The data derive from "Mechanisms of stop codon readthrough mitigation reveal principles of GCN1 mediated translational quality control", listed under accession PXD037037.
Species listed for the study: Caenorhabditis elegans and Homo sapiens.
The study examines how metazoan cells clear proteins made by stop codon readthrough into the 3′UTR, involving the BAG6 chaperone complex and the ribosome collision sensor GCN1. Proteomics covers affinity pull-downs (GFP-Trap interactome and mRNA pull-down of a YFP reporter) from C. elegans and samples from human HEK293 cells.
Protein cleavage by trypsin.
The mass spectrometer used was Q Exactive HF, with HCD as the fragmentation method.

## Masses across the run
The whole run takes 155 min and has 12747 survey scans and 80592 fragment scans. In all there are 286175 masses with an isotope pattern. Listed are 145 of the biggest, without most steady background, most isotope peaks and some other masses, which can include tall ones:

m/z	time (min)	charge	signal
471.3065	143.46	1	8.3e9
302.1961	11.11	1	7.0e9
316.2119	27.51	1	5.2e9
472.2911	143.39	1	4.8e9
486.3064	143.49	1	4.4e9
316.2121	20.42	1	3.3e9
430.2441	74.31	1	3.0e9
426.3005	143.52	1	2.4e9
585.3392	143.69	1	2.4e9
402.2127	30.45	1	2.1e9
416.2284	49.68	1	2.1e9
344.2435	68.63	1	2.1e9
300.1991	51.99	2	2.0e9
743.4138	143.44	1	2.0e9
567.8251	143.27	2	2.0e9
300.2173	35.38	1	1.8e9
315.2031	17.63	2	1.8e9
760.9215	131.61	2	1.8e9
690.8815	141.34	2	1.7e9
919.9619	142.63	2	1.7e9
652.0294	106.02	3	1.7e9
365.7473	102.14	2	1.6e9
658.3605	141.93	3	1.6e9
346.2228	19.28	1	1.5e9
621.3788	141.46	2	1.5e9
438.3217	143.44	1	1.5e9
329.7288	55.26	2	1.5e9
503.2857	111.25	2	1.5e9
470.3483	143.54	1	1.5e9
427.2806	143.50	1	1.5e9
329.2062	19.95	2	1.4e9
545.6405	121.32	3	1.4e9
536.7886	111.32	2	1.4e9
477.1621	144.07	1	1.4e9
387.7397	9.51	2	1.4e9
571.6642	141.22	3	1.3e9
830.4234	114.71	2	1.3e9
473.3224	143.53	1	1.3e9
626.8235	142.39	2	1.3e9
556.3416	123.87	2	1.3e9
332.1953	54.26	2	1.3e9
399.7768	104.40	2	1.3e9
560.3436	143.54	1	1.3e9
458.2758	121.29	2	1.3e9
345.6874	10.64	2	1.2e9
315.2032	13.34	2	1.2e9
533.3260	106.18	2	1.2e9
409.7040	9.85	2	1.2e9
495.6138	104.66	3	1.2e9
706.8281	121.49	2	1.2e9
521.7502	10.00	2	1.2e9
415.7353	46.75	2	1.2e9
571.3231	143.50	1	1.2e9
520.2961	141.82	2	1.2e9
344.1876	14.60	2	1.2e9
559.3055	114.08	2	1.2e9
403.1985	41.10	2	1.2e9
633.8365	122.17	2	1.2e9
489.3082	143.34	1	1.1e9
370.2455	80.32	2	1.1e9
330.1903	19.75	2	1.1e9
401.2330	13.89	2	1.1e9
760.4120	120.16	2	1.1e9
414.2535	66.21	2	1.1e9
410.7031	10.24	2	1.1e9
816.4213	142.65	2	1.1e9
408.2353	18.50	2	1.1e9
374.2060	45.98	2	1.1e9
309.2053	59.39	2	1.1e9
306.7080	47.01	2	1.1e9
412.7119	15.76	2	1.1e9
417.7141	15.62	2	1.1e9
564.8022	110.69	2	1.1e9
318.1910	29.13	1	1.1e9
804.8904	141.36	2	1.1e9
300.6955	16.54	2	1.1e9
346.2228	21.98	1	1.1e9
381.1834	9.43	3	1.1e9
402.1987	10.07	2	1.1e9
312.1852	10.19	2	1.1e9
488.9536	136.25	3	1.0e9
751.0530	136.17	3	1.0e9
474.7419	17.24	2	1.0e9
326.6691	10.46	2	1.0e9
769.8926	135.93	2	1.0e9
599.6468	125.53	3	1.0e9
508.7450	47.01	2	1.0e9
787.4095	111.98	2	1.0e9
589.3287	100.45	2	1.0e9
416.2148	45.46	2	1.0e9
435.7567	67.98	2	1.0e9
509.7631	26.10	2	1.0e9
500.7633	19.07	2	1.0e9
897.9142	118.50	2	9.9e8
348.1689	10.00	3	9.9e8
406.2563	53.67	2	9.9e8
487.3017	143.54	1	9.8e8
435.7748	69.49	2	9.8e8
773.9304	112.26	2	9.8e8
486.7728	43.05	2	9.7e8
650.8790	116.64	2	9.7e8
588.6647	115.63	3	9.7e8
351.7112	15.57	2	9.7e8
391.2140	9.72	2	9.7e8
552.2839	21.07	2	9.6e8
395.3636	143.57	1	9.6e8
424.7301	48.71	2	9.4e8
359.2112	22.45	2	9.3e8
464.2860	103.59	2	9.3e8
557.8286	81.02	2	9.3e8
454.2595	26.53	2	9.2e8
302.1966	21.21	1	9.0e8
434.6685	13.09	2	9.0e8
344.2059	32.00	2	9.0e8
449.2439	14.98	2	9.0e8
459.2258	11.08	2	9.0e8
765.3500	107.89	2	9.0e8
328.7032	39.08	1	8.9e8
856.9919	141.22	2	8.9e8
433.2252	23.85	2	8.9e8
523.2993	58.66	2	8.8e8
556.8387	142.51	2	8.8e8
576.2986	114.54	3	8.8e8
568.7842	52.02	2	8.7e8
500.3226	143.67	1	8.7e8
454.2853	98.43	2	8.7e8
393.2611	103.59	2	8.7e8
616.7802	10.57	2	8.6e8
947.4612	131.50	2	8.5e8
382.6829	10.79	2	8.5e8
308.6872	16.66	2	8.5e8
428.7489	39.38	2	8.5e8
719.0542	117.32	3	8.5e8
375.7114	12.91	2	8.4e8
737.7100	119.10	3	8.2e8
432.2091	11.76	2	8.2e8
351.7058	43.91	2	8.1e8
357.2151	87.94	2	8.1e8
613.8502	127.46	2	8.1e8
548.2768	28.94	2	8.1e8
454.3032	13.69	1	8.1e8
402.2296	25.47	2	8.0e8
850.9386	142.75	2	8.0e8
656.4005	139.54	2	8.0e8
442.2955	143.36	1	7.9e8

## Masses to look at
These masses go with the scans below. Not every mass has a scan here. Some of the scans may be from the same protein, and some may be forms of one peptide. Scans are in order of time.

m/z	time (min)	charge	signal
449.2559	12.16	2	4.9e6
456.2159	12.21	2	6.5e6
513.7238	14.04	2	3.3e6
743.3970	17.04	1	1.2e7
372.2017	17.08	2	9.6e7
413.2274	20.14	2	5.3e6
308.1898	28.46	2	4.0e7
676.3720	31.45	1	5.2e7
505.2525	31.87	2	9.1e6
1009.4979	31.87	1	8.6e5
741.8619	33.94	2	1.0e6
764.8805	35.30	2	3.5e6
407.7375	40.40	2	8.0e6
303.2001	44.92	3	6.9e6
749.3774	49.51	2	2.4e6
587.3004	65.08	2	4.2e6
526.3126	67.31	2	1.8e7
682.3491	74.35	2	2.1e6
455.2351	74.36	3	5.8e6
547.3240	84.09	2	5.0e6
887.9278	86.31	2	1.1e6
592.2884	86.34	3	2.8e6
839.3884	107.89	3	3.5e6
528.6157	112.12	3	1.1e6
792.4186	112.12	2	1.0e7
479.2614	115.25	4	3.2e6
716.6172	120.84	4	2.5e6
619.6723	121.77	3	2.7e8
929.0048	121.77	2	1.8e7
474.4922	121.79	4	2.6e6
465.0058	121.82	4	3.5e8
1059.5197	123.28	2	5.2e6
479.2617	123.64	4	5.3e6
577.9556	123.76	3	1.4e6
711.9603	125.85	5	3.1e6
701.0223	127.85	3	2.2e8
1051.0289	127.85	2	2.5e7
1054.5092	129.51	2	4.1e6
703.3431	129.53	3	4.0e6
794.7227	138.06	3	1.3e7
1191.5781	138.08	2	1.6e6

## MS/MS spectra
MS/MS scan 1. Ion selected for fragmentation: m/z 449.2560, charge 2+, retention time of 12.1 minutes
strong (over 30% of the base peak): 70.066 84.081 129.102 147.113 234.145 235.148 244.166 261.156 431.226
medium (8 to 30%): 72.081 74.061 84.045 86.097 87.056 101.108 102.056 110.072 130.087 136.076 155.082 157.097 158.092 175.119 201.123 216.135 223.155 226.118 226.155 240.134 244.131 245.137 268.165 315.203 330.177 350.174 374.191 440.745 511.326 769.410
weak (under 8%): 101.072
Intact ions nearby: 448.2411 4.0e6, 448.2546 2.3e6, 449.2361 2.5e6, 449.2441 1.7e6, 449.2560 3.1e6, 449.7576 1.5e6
Proposed peptides: {"KEEPVAPK": 0.99}
Source protein: Uncharacterized protein (CELE_Y53F4A.2, Q9NAC9)
Fragment ions:
70.066 imm. P
72.081 imm. V
84.045 imm. E-H2O
84.081 imm. K-NH3
101.108 a1
102.056 imm. E
129.102 y1-H2O
130.087 y1-NH3
147.113 y1
226.155 y2-H2O
240.134 b2-H2O
244.166 y2
268.165 int. PVA
315.203 y3
440.745 p-NH3²⁺
511.326 y5
769.410 y7

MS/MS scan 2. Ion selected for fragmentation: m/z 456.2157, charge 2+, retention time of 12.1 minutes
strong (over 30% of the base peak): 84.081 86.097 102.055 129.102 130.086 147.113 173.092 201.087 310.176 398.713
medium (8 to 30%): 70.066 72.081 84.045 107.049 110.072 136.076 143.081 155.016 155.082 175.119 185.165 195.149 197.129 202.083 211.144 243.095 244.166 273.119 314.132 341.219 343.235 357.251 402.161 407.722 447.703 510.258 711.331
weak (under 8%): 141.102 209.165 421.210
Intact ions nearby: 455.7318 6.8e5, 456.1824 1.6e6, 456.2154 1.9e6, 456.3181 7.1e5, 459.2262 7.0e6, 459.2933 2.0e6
Proposed peptides: {"AESNAEYK": 0.90}
Source protein: Large ribosomal subunit protein uL22 (rpl-17, Q9BL19)
Fragment ions:
84.045 imm. E-H2O
84.081 imm. K-NH3
102.055 imm. E
129.102 y1-H2O
130.086 y1-NH3
136.076 imm. Y
147.113 y1
173.092 a2
201.087 b2
273.119 int. SNA
310.176 y2
402.161 b4
421.210 y3-H2O
510.258 y4
711.331 y6

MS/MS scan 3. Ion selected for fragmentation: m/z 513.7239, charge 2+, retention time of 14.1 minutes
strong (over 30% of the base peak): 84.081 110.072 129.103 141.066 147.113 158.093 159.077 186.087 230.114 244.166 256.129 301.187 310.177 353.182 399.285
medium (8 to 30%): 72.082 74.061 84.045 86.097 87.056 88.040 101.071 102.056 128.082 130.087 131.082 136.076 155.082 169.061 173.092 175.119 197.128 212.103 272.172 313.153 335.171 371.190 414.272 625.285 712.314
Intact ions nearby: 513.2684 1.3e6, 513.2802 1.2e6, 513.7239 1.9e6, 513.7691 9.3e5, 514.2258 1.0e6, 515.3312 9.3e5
Relative to scan 2, this peptide measures about 115.02 Da heavier. The peaks in common include that scan's y1 and y2. Moved by the same mass: scan 2's y4 to 625.285 (y5 here).
Proposed peptides: {"NAESN[Deamidated]AEYK": 0.95}
Source protein: Large ribosomal subunit protein uL22 (rpl-17, Q9BL19)
Fragment ions:
84.045 imm. E-H2O
84.081 imm. K-NH3
87.056 a1
102.056 imm. E
129.103 y1-H2O
130.087 y1-NH3
136.076 imm. Y
147.113 y1
158.093 a2
169.061 b2-NH3
186.087 b2
310.177 y2
625.285 y5
712.314 y6

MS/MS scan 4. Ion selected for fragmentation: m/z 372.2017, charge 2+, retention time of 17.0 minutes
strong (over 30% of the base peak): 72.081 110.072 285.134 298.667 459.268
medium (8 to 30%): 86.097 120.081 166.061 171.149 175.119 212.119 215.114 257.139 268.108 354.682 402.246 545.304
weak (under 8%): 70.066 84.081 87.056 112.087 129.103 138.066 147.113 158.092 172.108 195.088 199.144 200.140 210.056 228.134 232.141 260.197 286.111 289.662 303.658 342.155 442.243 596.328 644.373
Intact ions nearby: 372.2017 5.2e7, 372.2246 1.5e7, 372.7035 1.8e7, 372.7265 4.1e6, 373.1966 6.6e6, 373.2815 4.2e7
Proposed peptides: {"FHGGIGR": 0.99}
Source protein: Large ribosomal subunit protein uL22 (rpl-17, Q9BL19)
Fragment ions:
86.097 imm. L/I
110.072 imm. H
112.087 imm. R-NH3
120.081 imm. F
158.092 y1-NH3
175.119 y1
195.088 int. HG
215.114 y2-NH3
228.134 int. GGI
232.141 y2
257.139 a2
285.134 b2
298.667 y6²⁺
342.155 b3
402.246 y4
442.243 y5-NH3
459.268 y5
596.328 y6

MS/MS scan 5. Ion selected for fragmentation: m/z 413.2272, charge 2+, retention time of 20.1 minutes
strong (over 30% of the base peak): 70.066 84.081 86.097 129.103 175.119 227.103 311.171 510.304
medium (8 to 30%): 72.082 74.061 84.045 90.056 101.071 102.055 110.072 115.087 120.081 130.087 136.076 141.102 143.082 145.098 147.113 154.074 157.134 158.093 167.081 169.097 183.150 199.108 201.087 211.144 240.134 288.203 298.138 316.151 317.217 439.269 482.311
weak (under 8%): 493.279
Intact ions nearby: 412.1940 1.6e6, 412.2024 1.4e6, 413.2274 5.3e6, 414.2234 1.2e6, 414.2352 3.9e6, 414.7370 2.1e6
Proposed peptides: {"KAPAAAPEA": 0.65}
Source protein: Histone H1.4 (hil-4, O17536), if the peptide is right
Fragment ions:
70.066 imm. P
84.045 imm. E-H2O
84.081 imm. K-NH3
90.056 y1
102.055 imm. E
201.087 y2-H2O
240.134 int. APA
298.138 y3-H2O
311.171 int. APAA
316.151 y3
439.269 b5
482.311 a6
493.279 b6-NH3
510.304 b6

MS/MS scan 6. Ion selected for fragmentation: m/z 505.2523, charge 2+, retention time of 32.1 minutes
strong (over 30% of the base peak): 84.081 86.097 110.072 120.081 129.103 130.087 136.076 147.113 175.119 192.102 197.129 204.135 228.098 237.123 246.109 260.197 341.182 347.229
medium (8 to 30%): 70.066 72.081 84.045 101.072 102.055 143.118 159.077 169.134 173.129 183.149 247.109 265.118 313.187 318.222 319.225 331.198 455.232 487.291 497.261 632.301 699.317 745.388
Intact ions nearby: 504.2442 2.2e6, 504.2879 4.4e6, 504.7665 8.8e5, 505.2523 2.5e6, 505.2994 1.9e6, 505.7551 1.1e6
Proposed peptides: {"YTLGDQANK": 0.90}
Source protein: Histone H1.4 (hil-4, O17536)
Fragment ions:
84.045 imm. Q-NH3
84.081 imm. K-NH3
86.097 imm. L/I
101.072 imm. Q
129.103 y1-H2O
130.087 y1-NH3
136.076 imm. Y
147.113 y1
237.123 a2
247.109 b2-H2O
265.118 b2
632.301 y6
745.388 y7

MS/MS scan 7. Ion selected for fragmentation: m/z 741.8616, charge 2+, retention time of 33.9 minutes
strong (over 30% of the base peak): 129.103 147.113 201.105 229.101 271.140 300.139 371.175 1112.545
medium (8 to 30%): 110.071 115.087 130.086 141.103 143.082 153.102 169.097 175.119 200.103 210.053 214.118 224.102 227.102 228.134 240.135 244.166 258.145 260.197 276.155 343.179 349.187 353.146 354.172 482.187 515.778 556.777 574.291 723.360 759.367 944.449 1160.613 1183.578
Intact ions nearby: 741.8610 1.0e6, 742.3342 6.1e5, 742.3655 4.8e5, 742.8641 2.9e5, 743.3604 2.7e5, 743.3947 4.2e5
Proposed peptides: {"PMAAPAGGAGGAGGAGGAGK": 0.90}
Source protein: Uncharacterized protein (CELE_Y53F4A.2, Q9NAC9)
Fragment ions:
115.087 int. AA-CO
129.103 y1-H2O
130.086 y1-NH3
141.103 int. AP-CO
143.082 int. AA
147.113 y1
169.097 int. AP
201.105 a2
229.101 b2
240.135 int. AAP
258.145 y3-NH3
300.139 b3
343.179 a4
371.175 b4
556.777 y16²⁺
574.291 y8
759.367 y11
944.449 y14
1112.545 y16
1183.578 y17

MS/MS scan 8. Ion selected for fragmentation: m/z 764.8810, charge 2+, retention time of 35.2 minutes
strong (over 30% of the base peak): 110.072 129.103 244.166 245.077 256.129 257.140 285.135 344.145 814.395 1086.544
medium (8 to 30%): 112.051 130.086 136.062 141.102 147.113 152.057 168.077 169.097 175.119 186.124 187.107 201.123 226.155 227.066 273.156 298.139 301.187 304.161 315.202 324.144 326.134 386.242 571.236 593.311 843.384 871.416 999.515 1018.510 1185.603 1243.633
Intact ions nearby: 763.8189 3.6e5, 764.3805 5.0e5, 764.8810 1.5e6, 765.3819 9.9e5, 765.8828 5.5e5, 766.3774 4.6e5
Proposed peptides: {"EDVVSK[Carbamidomethyl]PTDDAAPK": 0.75}
Source protein: Large ribosomal subunit protein uL22 (rpl-17, Q9BL19), if the peptide is right
Fragment ions:
129.103 y1-H2O
130.086 y1-NH3
141.102 int. AP-CO
147.113 y1
169.097 int. AP
187.107 int. VS
226.155 y2-H2O
227.066 b2-H2O
244.166 y2
245.077 b2
273.156 int. SK[Carbamidomethyl]
315.202 y3
326.134 b3-H2O
344.145 b3
386.242 y4
571.236 int. PTDDAA
593.311 y11²⁺
814.395 y8
999.515 y9
1086.544 y10
1185.603 y11

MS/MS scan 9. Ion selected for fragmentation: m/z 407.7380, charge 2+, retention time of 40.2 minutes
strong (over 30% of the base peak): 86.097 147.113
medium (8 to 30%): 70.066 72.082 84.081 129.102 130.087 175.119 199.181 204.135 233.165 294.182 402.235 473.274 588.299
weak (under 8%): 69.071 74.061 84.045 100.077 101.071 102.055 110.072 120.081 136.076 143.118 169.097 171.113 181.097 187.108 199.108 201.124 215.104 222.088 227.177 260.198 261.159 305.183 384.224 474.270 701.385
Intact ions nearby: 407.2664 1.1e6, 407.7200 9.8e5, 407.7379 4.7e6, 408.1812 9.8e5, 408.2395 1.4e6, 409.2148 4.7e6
Proposed peptides: {"ILDAPTGK": 0.99}
Source protein: Uncharacterized protein (CELE_W04C9.4, Q9TZE4)
Fragment ions:
70.066 imm. P
74.061 imm. T
84.081 imm. K-NH3
86.097 imm. L/I
129.102 y1-H2O
130.087 y1-NH3
147.113 y1
169.097 int. AP
171.113 int. PT-CO
181.097 int. PT-H2O
187.108 y2-NH3
199.108 int. PT
199.181 a2
204.135 y2
227.177 b2
305.183 y3
384.224 y4-H2O
402.235 y4
473.274 y5
588.299 y6
701.385 y7

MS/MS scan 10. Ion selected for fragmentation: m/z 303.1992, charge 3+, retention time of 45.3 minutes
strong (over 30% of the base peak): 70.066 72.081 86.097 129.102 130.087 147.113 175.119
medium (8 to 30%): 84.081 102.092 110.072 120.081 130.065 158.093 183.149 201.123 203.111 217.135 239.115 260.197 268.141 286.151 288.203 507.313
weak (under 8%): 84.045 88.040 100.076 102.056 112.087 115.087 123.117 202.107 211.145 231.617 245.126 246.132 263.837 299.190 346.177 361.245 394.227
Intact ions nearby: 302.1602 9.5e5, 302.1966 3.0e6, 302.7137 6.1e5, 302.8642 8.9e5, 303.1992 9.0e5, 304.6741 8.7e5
Proposed peptides: {"VPLHTVIK at M+1": 0.60}
Source protein: 6-phosphofructo-2-kinase domain-containing protein (pfkb-1.1, Q9N590), if the peptide is right
Fragment ions:
70.066 imm. P
72.081 imm. V
84.081 imm. K-NH3
86.097 imm. L/I
110.072 imm. H
129.102 y1-H2O
130.087 y1-NH3
147.113 y1
183.149 int. PL-CO
201.123 int. TV
211.145 int. PL
239.115 int. HT
260.197 y2
299.190 y5²⁺

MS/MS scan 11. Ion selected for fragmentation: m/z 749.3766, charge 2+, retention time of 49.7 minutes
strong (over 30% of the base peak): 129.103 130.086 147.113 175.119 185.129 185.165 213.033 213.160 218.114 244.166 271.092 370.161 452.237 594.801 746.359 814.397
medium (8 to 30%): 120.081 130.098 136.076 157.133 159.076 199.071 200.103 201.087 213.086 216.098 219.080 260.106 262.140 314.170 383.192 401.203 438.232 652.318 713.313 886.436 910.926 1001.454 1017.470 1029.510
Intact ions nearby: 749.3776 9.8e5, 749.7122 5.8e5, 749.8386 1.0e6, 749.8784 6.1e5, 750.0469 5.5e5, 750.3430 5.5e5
Proposed peptides: {"[Delta:H(2)C(2)]-EDVVSKPTDDAAPK": 0.40}
Source protein: Large ribosomal subunit protein uL22 (rpl-17, Q9BL19), if the peptide is right
Fragment ions:
129.103 y1-H2O
130.086 y1-NH3
147.113 y1
244.166 y2
271.092 b2
314.170 int. DVV
370.161 b3
401.203 int. DVVS
814.397 y8
1029.510 y10

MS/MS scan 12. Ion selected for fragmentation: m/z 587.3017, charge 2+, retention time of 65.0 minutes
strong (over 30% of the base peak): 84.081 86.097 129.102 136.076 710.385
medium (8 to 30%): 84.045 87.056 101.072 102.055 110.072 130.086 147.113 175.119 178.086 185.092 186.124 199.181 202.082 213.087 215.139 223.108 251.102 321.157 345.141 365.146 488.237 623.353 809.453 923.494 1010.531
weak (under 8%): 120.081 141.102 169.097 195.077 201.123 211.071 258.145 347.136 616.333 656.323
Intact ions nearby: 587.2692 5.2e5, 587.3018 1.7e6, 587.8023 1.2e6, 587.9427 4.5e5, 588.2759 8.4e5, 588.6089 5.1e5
Proposed peptides: {"YSNVSATLYR": 0.99}
Source protein: SAM50-like protein gop-3 (gop-3, P46576)
Fragment ions:
86.097 imm. L/I
87.056 imm. N
136.076 imm. Y
175.119 y1
202.082 int. SN
215.139 int. TL
223.108 a2
251.102 b2
258.145 int. VSA
321.157 y2-NH3
347.136 b3-H2O
365.146 b3
623.353 y5
710.385 y6
809.453 y7
923.494 y8
1010.531 y9

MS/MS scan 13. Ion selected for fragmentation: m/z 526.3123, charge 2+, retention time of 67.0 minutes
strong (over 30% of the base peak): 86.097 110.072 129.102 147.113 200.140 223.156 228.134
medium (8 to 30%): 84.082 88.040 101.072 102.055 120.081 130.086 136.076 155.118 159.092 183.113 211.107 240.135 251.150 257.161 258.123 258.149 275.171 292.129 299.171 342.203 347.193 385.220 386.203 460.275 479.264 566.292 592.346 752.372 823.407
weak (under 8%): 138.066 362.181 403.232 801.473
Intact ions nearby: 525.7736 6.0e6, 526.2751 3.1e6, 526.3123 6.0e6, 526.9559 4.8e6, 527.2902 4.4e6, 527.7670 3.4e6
Proposed peptides: {"HIEVILAEK": 0.99}
Source protein: Large ribosomal subunit protein uL22 (rpl-17, Q9BL19)
Fragment ions:
84.082 imm. K-NH3
86.097 imm. L/I
102.055 imm. E
110.072 imm. H
129.102 y1-H2O
130.086 y1-NH3
147.113 y1
223.156 a2
240.135 b4²⁺
251.150 b2
342.203 int. IEV
347.193 y3
362.181 b3-H2O
460.275 y4
479.264 b4
592.346 b5
801.473 y7

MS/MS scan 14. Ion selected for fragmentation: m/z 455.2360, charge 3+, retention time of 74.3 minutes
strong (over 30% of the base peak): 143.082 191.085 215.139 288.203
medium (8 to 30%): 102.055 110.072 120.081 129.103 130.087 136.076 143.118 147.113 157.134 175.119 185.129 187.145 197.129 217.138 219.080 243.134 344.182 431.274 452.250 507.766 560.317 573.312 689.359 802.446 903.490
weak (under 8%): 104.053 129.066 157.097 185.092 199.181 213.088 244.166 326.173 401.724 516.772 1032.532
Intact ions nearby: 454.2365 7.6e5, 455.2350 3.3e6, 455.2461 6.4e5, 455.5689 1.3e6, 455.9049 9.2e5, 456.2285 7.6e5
Proposed peptides: {"SMLETLEEQRK": 0.99}
Source protein: Putative rRNA methyltransferase (CELE_H06I04.3, Q9N5N9)
Fragment ions:
102.055 imm. E
104.053 imm. M
129.103 y1-H2O
130.087 y1-NH3
147.113 y1
191.085 a2
219.080 b2
326.173 int. LET-H2O
344.182 int. LET
401.724 y6²⁺
431.274 y3
452.250 y7²⁺
507.766 y8-H2O²⁺
516.772 y8²⁺
560.317 y4
573.312 y9²⁺
689.359 y5
802.446 y6
903.490 y7
1032.532 y8

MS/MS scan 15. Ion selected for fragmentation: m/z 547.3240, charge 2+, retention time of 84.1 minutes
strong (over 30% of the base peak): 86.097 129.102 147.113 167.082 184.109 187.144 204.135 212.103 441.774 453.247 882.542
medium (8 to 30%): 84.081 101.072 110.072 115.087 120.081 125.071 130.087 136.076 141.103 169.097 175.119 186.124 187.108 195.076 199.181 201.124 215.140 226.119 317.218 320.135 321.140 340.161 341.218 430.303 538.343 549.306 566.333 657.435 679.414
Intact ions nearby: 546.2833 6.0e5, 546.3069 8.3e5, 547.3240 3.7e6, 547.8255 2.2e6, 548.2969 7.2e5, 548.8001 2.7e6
Proposed peptides: {"PNPQNLLIGK": 0.99}
Source protein: Putative rRNA methyltransferase (CELE_H06I04.3, Q9N5N9)
Fragment ions:
84.081 imm. K-NH3
86.097 imm. L/I
101.072 imm. Q
129.102 y1-H2O
130.087 y1-NH3
147.113 y1
184.109 a2
186.124 y2-H2O
187.108 y2-NH3
195.076 b2-NH3
204.135 y2
212.103 b2
226.119 int. PQ
317.218 y3
340.161 int. NPQ
341.218 int. NLL
430.303 y4
441.774 y8²⁺
453.247 int. PQNL
566.333 int. PQNLL
657.435 y6
679.414 int. PQNLLI
882.542 y8

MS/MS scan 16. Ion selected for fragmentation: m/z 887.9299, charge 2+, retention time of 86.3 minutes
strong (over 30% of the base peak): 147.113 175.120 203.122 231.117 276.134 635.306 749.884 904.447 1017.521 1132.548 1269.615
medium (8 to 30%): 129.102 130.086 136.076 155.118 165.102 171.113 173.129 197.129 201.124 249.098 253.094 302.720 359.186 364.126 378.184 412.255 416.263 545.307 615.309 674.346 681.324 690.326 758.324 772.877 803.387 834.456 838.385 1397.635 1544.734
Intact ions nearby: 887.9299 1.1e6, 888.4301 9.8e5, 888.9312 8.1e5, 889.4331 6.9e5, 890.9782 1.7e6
Proposed peptides: {"VMFQHDLTEEEIQR": 0.99}
Source protein: Serine palmitoyltransferase 1 (sptl-1, P91079)
Fragment ions:
175.120 y1
203.122 a2
231.117 b2
253.094 int. HD
276.134 int. FQ
378.184 b3
416.263 y3
545.307 y4
635.306 y10²⁺
674.346 y5
690.326 y11-H2O²⁺
758.324 b6
772.877 y12²⁺
803.387 y6
838.385 y13²⁺
904.447 y7
1017.521 y8
1132.548 y9
1269.615 y10
1544.734 y12

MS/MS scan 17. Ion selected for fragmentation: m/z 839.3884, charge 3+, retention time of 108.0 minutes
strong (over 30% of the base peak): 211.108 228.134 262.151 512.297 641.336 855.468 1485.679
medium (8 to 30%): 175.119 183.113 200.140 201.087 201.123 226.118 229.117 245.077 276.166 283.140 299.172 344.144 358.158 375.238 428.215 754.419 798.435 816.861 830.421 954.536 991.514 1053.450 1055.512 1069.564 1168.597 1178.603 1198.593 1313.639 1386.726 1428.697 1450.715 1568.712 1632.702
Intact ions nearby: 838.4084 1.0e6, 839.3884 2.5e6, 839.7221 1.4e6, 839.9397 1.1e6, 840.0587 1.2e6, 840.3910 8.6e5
Proposed peptides: {"VQAELDEVM[Oxidation]GDDEDVTIEHLSR": 0.99}
Source protein: CYtochrome P450 family (cyp-31a3, Q9N574)
Fragment ions:
175.119 y1
183.113 int. VT-H2O
200.140 a2
201.087 int. AE
201.123 int. VT
211.108 b2-NH3
228.134 b2
229.117 int. LD
245.077 int. DE
262.151 y2
299.172 b3
344.144 int. DEV
375.238 y3
428.215 b4
512.297 y4
641.336 y5
754.419 y6
816.861 y14²⁺
855.468 y7
954.536 y8
1069.564 y9
1198.593 y10
1313.639 y11
1485.679 y13
1568.712 y14-CH4SO
1632.702 y14

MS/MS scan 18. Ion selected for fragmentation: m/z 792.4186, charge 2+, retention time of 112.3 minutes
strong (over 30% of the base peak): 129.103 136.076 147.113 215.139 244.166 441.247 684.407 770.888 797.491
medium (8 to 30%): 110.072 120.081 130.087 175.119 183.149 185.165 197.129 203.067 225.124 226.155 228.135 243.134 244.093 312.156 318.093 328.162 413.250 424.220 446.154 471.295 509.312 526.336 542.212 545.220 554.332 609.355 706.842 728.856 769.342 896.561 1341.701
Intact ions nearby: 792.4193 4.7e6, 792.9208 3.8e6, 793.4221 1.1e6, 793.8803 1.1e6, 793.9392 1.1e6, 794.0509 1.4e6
Proposed peptides: {"ELSDDQVIGGVNIPK": 0.99}
Source protein: CYtochrome P450 family (cyp-31a3, Q9N574)
Fragment ions:
129.103 y1-H2O
130.087 y1-NH3
147.113 y1
203.067 int. SD
215.139 a2
225.124 b2-H2O
226.155 y2-H2O
228.135 int. QV
243.134 b2
244.093 int. DQ
244.166 y2
312.156 b3-H2O
318.093 int. SDD
328.162 int. GGVN
446.154 int. SDDQ
471.295 y4
542.212 b5-H2O
684.407 y7
769.342 b7-H2O
797.491 y8
896.561 y9
1341.701 y13

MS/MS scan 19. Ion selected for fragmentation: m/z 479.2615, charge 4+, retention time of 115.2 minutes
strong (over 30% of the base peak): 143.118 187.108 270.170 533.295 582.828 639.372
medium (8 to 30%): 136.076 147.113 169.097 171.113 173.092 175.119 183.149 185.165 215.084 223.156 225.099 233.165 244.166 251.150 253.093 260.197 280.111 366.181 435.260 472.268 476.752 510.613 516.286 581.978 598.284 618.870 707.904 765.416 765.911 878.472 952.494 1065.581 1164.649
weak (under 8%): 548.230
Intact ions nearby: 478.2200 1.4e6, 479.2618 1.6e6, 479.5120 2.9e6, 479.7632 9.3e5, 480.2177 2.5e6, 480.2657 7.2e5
Proposed peptides: {"GLDVDHLVIEH[Carbamidomethyl]INVQR": 0.65, "GLDVDHLVIE[Carbamidomethyl]HINVQR": 0.05}
Too few site-determining ions to place the modification firmly.
Source protein: Large ribosomal subunit protein uL22 (rpl-17, Q9BL19), if the peptide is right
Fragment ions under the best match:
143.118 a2
171.113 b2
175.119 y1
223.156 int. HL-CO
225.099 int. DH-CO
251.150 int. HL
253.093 int. DH
472.268 y11³⁺
476.752 y7²⁺
510.613 y12³⁺
516.286 y4
533.295 y8²⁺
581.978 y14³⁺
582.828 y9²⁺
639.372 y10²⁺
707.904 y11²⁺
765.416 y12²⁺
765.911 y12²⁺ M+1
952.494 y7
1065.581 y8
1164.649 y9

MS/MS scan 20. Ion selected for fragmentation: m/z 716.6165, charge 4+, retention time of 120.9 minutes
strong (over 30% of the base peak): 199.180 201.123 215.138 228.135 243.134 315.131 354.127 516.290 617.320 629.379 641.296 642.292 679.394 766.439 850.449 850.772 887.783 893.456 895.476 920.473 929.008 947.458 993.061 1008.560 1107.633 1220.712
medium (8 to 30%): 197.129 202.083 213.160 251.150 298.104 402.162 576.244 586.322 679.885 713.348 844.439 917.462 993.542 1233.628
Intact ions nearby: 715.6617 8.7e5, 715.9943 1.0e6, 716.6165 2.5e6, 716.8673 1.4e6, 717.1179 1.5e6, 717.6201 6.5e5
Proposed peptides: {"NAESNAEYKGLDVDHLVIEHINVQR": 0.99}
Source protein: Large ribosomal subunit protein uL22 (rpl-17, Q9BL19)
Fragment ions:
202.083 int. SN
213.160 int. LV
215.138 int. IE-CO
228.135 int. IN
243.134 int. IE
251.150 int. HL
298.104 b3-NH3
315.131 b3
402.162 b4
516.290 y4
629.379 y5
679.394 y11²⁺
766.439 y6
850.449 y22³⁺
893.456 y23³⁺
895.476 y7
929.008 y16²⁺
993.061 y17²⁺
1008.560 y8
1107.633 y9
1220.712 y10

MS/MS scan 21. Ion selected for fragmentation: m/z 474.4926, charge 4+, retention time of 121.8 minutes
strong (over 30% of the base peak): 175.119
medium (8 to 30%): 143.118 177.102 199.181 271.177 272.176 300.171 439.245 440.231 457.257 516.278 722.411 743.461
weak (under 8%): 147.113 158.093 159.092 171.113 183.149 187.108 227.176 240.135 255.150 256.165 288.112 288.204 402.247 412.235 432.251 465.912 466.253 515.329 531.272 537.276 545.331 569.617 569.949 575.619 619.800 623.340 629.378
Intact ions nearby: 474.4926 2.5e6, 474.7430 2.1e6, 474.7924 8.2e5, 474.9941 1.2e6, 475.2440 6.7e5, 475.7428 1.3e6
Proposed peptides: no confident match

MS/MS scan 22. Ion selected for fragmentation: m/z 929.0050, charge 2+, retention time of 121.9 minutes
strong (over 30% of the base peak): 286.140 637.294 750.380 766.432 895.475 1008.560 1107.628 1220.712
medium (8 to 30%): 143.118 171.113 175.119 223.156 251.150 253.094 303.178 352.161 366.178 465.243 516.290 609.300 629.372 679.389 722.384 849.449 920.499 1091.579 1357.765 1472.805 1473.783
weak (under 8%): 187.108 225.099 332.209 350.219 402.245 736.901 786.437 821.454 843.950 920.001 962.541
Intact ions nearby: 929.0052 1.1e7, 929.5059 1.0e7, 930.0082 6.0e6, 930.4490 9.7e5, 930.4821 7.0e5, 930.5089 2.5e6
Relative to scan 20, the neutral mass is about 1006.44 Da lighter. The peaks in common include that scan's y4, y5, y6, y7, y8, y9, y10 and y11²⁺.
Proposed peptides: {"GLDVDHLVIEHINVQR": 0.99}
Source protein: Large ribosomal subunit protein uL22 (rpl-17, Q9BL19)
Fragment ions:
143.118 a2
171.113 b2
175.119 y1
223.156 int. HL-CO
225.099 int. DH-CO
251.150 int. HL
253.094 int. DH
286.140 b3
303.178 y2
350.219 int. HLV
352.161 int. VDH
366.178 int. DHL
402.245 y3
465.243 int. VDHL
516.290 y4
609.300 a6
629.372 y5
637.294 b6
679.389 y11²⁺
722.384 a7
736.901 y12²⁺
750.380 b7
766.432 y6
786.437 y13²⁺
821.454 a8
843.950 y14²⁺
849.449 b8
895.475 y7
920.001 p-H2O²⁺
920.499 p-H2O²⁺ M+1
1008.560 y8
1091.579 b10
1107.628 y9
1220.712 y10
1357.765 y11
1472.805 y12

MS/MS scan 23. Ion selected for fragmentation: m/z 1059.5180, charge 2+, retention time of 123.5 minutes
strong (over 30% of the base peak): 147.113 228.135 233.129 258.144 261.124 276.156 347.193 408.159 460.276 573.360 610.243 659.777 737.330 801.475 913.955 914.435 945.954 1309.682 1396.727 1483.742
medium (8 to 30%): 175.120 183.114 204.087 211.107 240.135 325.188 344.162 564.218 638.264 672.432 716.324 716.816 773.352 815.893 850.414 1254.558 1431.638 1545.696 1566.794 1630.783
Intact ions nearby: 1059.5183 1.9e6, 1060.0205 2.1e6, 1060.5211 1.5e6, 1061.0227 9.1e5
Proposed peptides: no peptide assigned

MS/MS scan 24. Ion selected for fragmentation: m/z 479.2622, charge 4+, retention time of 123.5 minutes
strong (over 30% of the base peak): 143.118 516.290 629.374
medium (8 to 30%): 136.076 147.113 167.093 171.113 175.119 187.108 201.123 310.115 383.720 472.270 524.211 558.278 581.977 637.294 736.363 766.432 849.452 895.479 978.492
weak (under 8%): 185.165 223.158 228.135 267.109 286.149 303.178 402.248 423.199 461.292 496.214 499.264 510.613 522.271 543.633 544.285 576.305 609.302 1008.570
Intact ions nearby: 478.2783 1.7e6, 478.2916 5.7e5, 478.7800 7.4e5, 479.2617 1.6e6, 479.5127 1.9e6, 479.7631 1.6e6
Proposed peptides: no peptide assigned

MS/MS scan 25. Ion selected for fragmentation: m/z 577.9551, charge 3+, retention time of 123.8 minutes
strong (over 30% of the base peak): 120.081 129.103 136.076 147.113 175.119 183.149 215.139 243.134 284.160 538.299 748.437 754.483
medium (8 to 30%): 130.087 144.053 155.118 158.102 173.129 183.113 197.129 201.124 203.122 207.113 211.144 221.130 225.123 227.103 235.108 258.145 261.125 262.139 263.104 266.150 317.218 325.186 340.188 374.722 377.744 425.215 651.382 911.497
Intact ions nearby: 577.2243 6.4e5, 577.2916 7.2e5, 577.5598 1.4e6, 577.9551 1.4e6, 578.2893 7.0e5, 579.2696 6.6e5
Proposed peptides: {"MVTDLHDMLALQTDK at M+1": 0.50, "EIIFQAHIEEMNEK at M+1": 0.15}
More than one peptide fits the precursor and some of the fragments.
Source protein: SH3 domain-containing protein (abi-1, Q10929), if the peptide is right
Fragment ions under the best match:
129.103 y1-H2O
130.087 y1-NH3
147.113 y1
203.122 a2
262.139 y2

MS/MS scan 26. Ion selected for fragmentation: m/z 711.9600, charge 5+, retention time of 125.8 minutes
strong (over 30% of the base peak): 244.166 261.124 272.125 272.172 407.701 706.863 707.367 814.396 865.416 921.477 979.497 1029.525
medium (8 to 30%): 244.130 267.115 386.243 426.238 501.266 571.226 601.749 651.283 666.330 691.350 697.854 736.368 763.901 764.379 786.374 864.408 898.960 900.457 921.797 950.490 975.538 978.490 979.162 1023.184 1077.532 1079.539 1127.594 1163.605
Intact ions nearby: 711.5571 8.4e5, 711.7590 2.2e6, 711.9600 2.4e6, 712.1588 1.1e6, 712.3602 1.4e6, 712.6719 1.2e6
Proposed peptides: {"INPYMSSPC[Carbamidomethyl]HIEVILAEKEDVVSKPTDDAAPK at M+2": 0.85}
Source protein: Large ribosomal subunit protein uL22 (rpl-17, Q9BL19)
Fragment ions:
244.166 y2
272.125 int. SSP
386.243 y4
407.701 y8²⁺
501.266 y5
736.368 y14²⁺
814.396 y8
900.457 y17²⁺
979.162 y27³⁺
979.497 y27³⁺ M+1
1029.525 y10
1127.594 y21²⁺

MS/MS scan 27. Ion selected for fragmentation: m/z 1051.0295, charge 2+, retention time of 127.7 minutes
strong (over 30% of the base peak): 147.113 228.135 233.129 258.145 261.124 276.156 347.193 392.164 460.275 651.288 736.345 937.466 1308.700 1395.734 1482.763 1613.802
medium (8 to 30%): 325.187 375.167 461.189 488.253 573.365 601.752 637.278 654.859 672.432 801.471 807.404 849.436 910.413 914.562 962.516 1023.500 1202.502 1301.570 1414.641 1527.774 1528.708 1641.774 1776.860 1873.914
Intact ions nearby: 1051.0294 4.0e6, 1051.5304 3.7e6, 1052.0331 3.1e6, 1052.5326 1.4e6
Relative to scan 13, the neutral mass is about 1049.43 Da heavier. Recurring here: that scan's y1, y3, y4 and y7. Shifted by that mass: scan 13's b4 to 1528.708 (b13 here), b5 to 1641.774 (b14 here).
Proposed peptides: {"INPYMSSPC[Carbamidomethyl]HIEVILAEK": 0.99}
Source protein: Large ribosomal subunit protein uL22 (rpl-17, Q9BL19)
Fragment ions:
147.113 y1
228.135 b2
233.129 int. PY-CO
258.145 y2-H2O
261.124 int. PY
276.156 y2
325.187 b3
347.193 y3
375.167 int. NPY
392.164 int. PYM
460.275 y4
488.253 b4
573.365 y5
637.278 int. PC[Carbamidomethyl]HIE
654.859 y11²⁺
672.432 y6
736.345 int. PC[Carbamidomethyl]HIEV
801.471 y7
807.404 y14²⁺
914.562 y8
937.466 y16²⁺
1308.700 y11
1395.734 y12
1482.763 y13
1528.708 b13
1613.802 y14
1641.774 b14
1776.860 y15
1873.914 y16

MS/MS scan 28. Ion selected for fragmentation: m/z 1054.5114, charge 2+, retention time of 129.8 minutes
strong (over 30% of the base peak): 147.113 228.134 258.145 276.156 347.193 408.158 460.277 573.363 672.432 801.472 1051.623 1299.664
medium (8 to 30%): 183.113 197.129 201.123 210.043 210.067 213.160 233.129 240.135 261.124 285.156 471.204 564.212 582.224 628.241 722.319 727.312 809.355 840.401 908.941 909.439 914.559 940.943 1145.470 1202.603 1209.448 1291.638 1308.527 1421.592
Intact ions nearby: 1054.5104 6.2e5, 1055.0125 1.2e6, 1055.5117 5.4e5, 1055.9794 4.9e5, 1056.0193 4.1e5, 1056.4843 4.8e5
Compared with scan 27, this peptide measures about 6.96 Da heavier. Shared peaks include scan 27's y1, y2, y3, y4, y5, y6, y7 and y8. Shifted by that mass, divided by the ion's charge: that scan's y16²⁺ to 940.943.
Proposed peptides: {"INPYM[Oxidation]SSPC[Trioxidation]HIEVILAEK": 0.85, "INP[Oxidation]YMSSPC[Trioxidation]HIEVILAEK": 0.05}
Too few site-determining ions to place the modification firmly.
Source protein: Large ribosomal subunit protein uL22 (rpl-17, Q9BL19)
Fragment ions under the best match:
147.113 y1
213.160 int. VI
228.134 b2
233.129 int. PY-CO
258.145 y2-H2O
261.124 int. PY
276.156 y2
347.193 y3
408.158 int. PYM[Oxidation]
460.277 y4
573.363 y5
582.224 int. PYM[Oxidation]SS
628.241 int. PC[Trioxidation]HIE
672.432 y6
722.319 b6
727.312 int. PC[Trioxidation]HIEV
801.472 y7
809.355 b7
908.941 y16-CH4SO²⁺
909.439 y16-CH4SO²⁺ M+1
914.559 y8
940.943 y16²⁺
1051.623 y9
1202.603 y10
1299.664 y11

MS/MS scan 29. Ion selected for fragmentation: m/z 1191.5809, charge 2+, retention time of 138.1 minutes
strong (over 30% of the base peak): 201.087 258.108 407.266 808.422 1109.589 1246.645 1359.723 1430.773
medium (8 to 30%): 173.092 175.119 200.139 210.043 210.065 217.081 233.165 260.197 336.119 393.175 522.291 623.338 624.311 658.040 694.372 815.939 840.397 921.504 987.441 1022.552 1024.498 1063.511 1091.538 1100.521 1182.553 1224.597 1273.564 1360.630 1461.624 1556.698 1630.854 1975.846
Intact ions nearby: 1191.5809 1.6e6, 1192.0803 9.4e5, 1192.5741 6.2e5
Proposed peptides: {"AEGYDTDSLAIHSTINATDFIK": 0.99}
Source protein: Putative rRNA methyltransferase (CELE_H06I04.3, Q9N5N9)
Fragment ions:
173.092 a2
201.087 b2
217.081 int. DT
258.108 b3
260.197 y2
336.119 int. GYD
407.266 y3
522.291 y4
623.338 y5
694.372 y6
808.422 y7
815.939 y15²⁺
921.504 y8
1022.552 y9
1091.538 y20²⁺
1109.589 y10
1182.553 p-H2O²⁺
1246.645 y11
1273.564 b12
1359.723 y12
1430.773 y13
1461.624 b14
1556.698 b15-H2O
1630.854 y15

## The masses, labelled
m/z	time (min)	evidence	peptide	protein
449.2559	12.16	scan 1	KEEPVAPK	Uncharacterized protein (Q9NAC9)
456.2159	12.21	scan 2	AESNAEYK	rpl-17
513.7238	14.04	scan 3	NAESN[Deamidated]AEYK	rpl-17
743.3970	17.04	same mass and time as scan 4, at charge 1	FHGGIGR	rpl-17
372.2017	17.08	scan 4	FHGGIGR	rpl-17
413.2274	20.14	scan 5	KAPAAAPEA (uncertain)	hil-4, if the peptide is right
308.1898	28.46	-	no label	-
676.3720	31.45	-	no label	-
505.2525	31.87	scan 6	YTLGDQANK	hil-4
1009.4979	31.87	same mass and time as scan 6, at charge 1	YTLGDQANK	hil-4
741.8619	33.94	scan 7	PMAAPAGGAGGAGGAGGAGK	Uncharacterized protein (Q9NAC9)
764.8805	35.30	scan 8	EDVVSK[Carbamidomethyl]PTDDAAPK (uncertain)	rpl-17, if the peptide is right
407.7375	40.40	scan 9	ILDAPTGK	Uncharacterized protein (Q9TZE4)
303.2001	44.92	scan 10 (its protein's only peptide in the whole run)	VPLHTVIK at M+1 (uncertain)	pfkb-1.1, if the peptide is right (rests on one peptide)
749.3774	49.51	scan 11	[Delta:H(2)C(2)]-EDVVSKPTDDAAPK (only a guess)	rpl-17, if the peptide is right
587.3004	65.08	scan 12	YSNVSATLYR	gop-3
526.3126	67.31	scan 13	HIEVILAEK	rpl-17
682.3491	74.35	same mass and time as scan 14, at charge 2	SMLETLEEQRK	Putative rRNA methyltransferase (Q9N5N9)
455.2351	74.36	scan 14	SMLETLEEQRK	Putative rRNA methyltransferase (Q9N5N9)
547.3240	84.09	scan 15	PNPQNLLIGK	Putative rRNA methyltransferase (Q9N5N9)
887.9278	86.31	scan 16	VMFQHDLTEEEIQR	sptl-1
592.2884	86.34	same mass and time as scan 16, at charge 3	VMFQHDLTEEEIQR	sptl-1
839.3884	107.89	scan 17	VQAELDEVM[Oxidation]GDDEDVTIEHLSR	cyp-31a3
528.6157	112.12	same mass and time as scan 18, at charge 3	ELSDDQVIGGVNIPK	cyp-31a3
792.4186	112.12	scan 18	ELSDDQVIGGVNIPK	cyp-31a3
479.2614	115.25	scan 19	GLDVDHLVIEH[Carbamidomethyl]INVQR (uncertain)	rpl-17, if the peptide is right
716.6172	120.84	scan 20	NAESNAEYKGLDVDHLVIEHINVQR	rpl-17
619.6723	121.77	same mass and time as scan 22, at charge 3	GLDVDHLVIEHINVQR	rpl-17
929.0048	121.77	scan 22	GLDVDHLVIEHINVQR	rpl-17
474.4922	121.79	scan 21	no label	-
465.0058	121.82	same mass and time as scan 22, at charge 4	GLDVDHLVIEHINVQR	rpl-17
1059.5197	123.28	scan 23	no label	-
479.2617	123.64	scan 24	no label	-
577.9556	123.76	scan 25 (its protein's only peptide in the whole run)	MVTDLHDMLALQTDK at M+1 (uncertain)	abi-1, if the peptide is right (rests on one peptide)
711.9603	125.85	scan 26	INPYMSSPC[Carbamidomethyl]HIEVILAEKEDVVSKPTDDAAPK at M+2	rpl-17
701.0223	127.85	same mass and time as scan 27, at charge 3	INPYMSSPC[Carbamidomethyl]HIEVILAEK	rpl-17
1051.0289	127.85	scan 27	INPYMSSPC[Carbamidomethyl]HIEVILAEK	rpl-17
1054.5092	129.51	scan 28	INPYM[Oxidation]SSPC[Trioxidation]HIEVILAEK (site uncertain)	rpl-17
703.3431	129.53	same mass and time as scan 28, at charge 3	INPYM[Oxidation]SSPC[Trioxidation]HIEVILAEK (site uncertain)	rpl-17
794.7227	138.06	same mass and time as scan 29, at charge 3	AEGYDTDSLAIHSTINATDFIK	Putative rRNA methyltransferase (Q9N5N9)
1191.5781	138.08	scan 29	AEGYDTDSLAIHSTINATDFIK	Putative rRNA methyltransferase (Q9N5N9)

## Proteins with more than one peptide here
- Scans 1 and 7: 2 peptides of Uncharacterized protein (CELE_Y53F4A.2, Q9NAC9). These scans cover residues 37-56 and 72-79 of its 93 residues.
- Scans 2, 3, 4, 13, 20, 22, 26, 27 and 28: 8 peptides of Large ribosomal subunit protein uL22 (rpl-17, Q9BL19). These scans cover residues 65-71, 99-123 and 138-169 of its 187 residues. Scans 8, 11 and 19 may belong here too.
- Scans 14, 15 and 29: 3 peptides of Putative rRNA methyltransferase (CELE_H06I04.3, Q9N5N9). These scans cover residues 228-237, 243-264 and 319-329 of its 833 residues.
- Scans 17 and 18: 2 peptides of CYtochrome P450 family (cyp-31a3, Q9N574). These scans cover residues 325-346 and 370-384 of its 495 residues.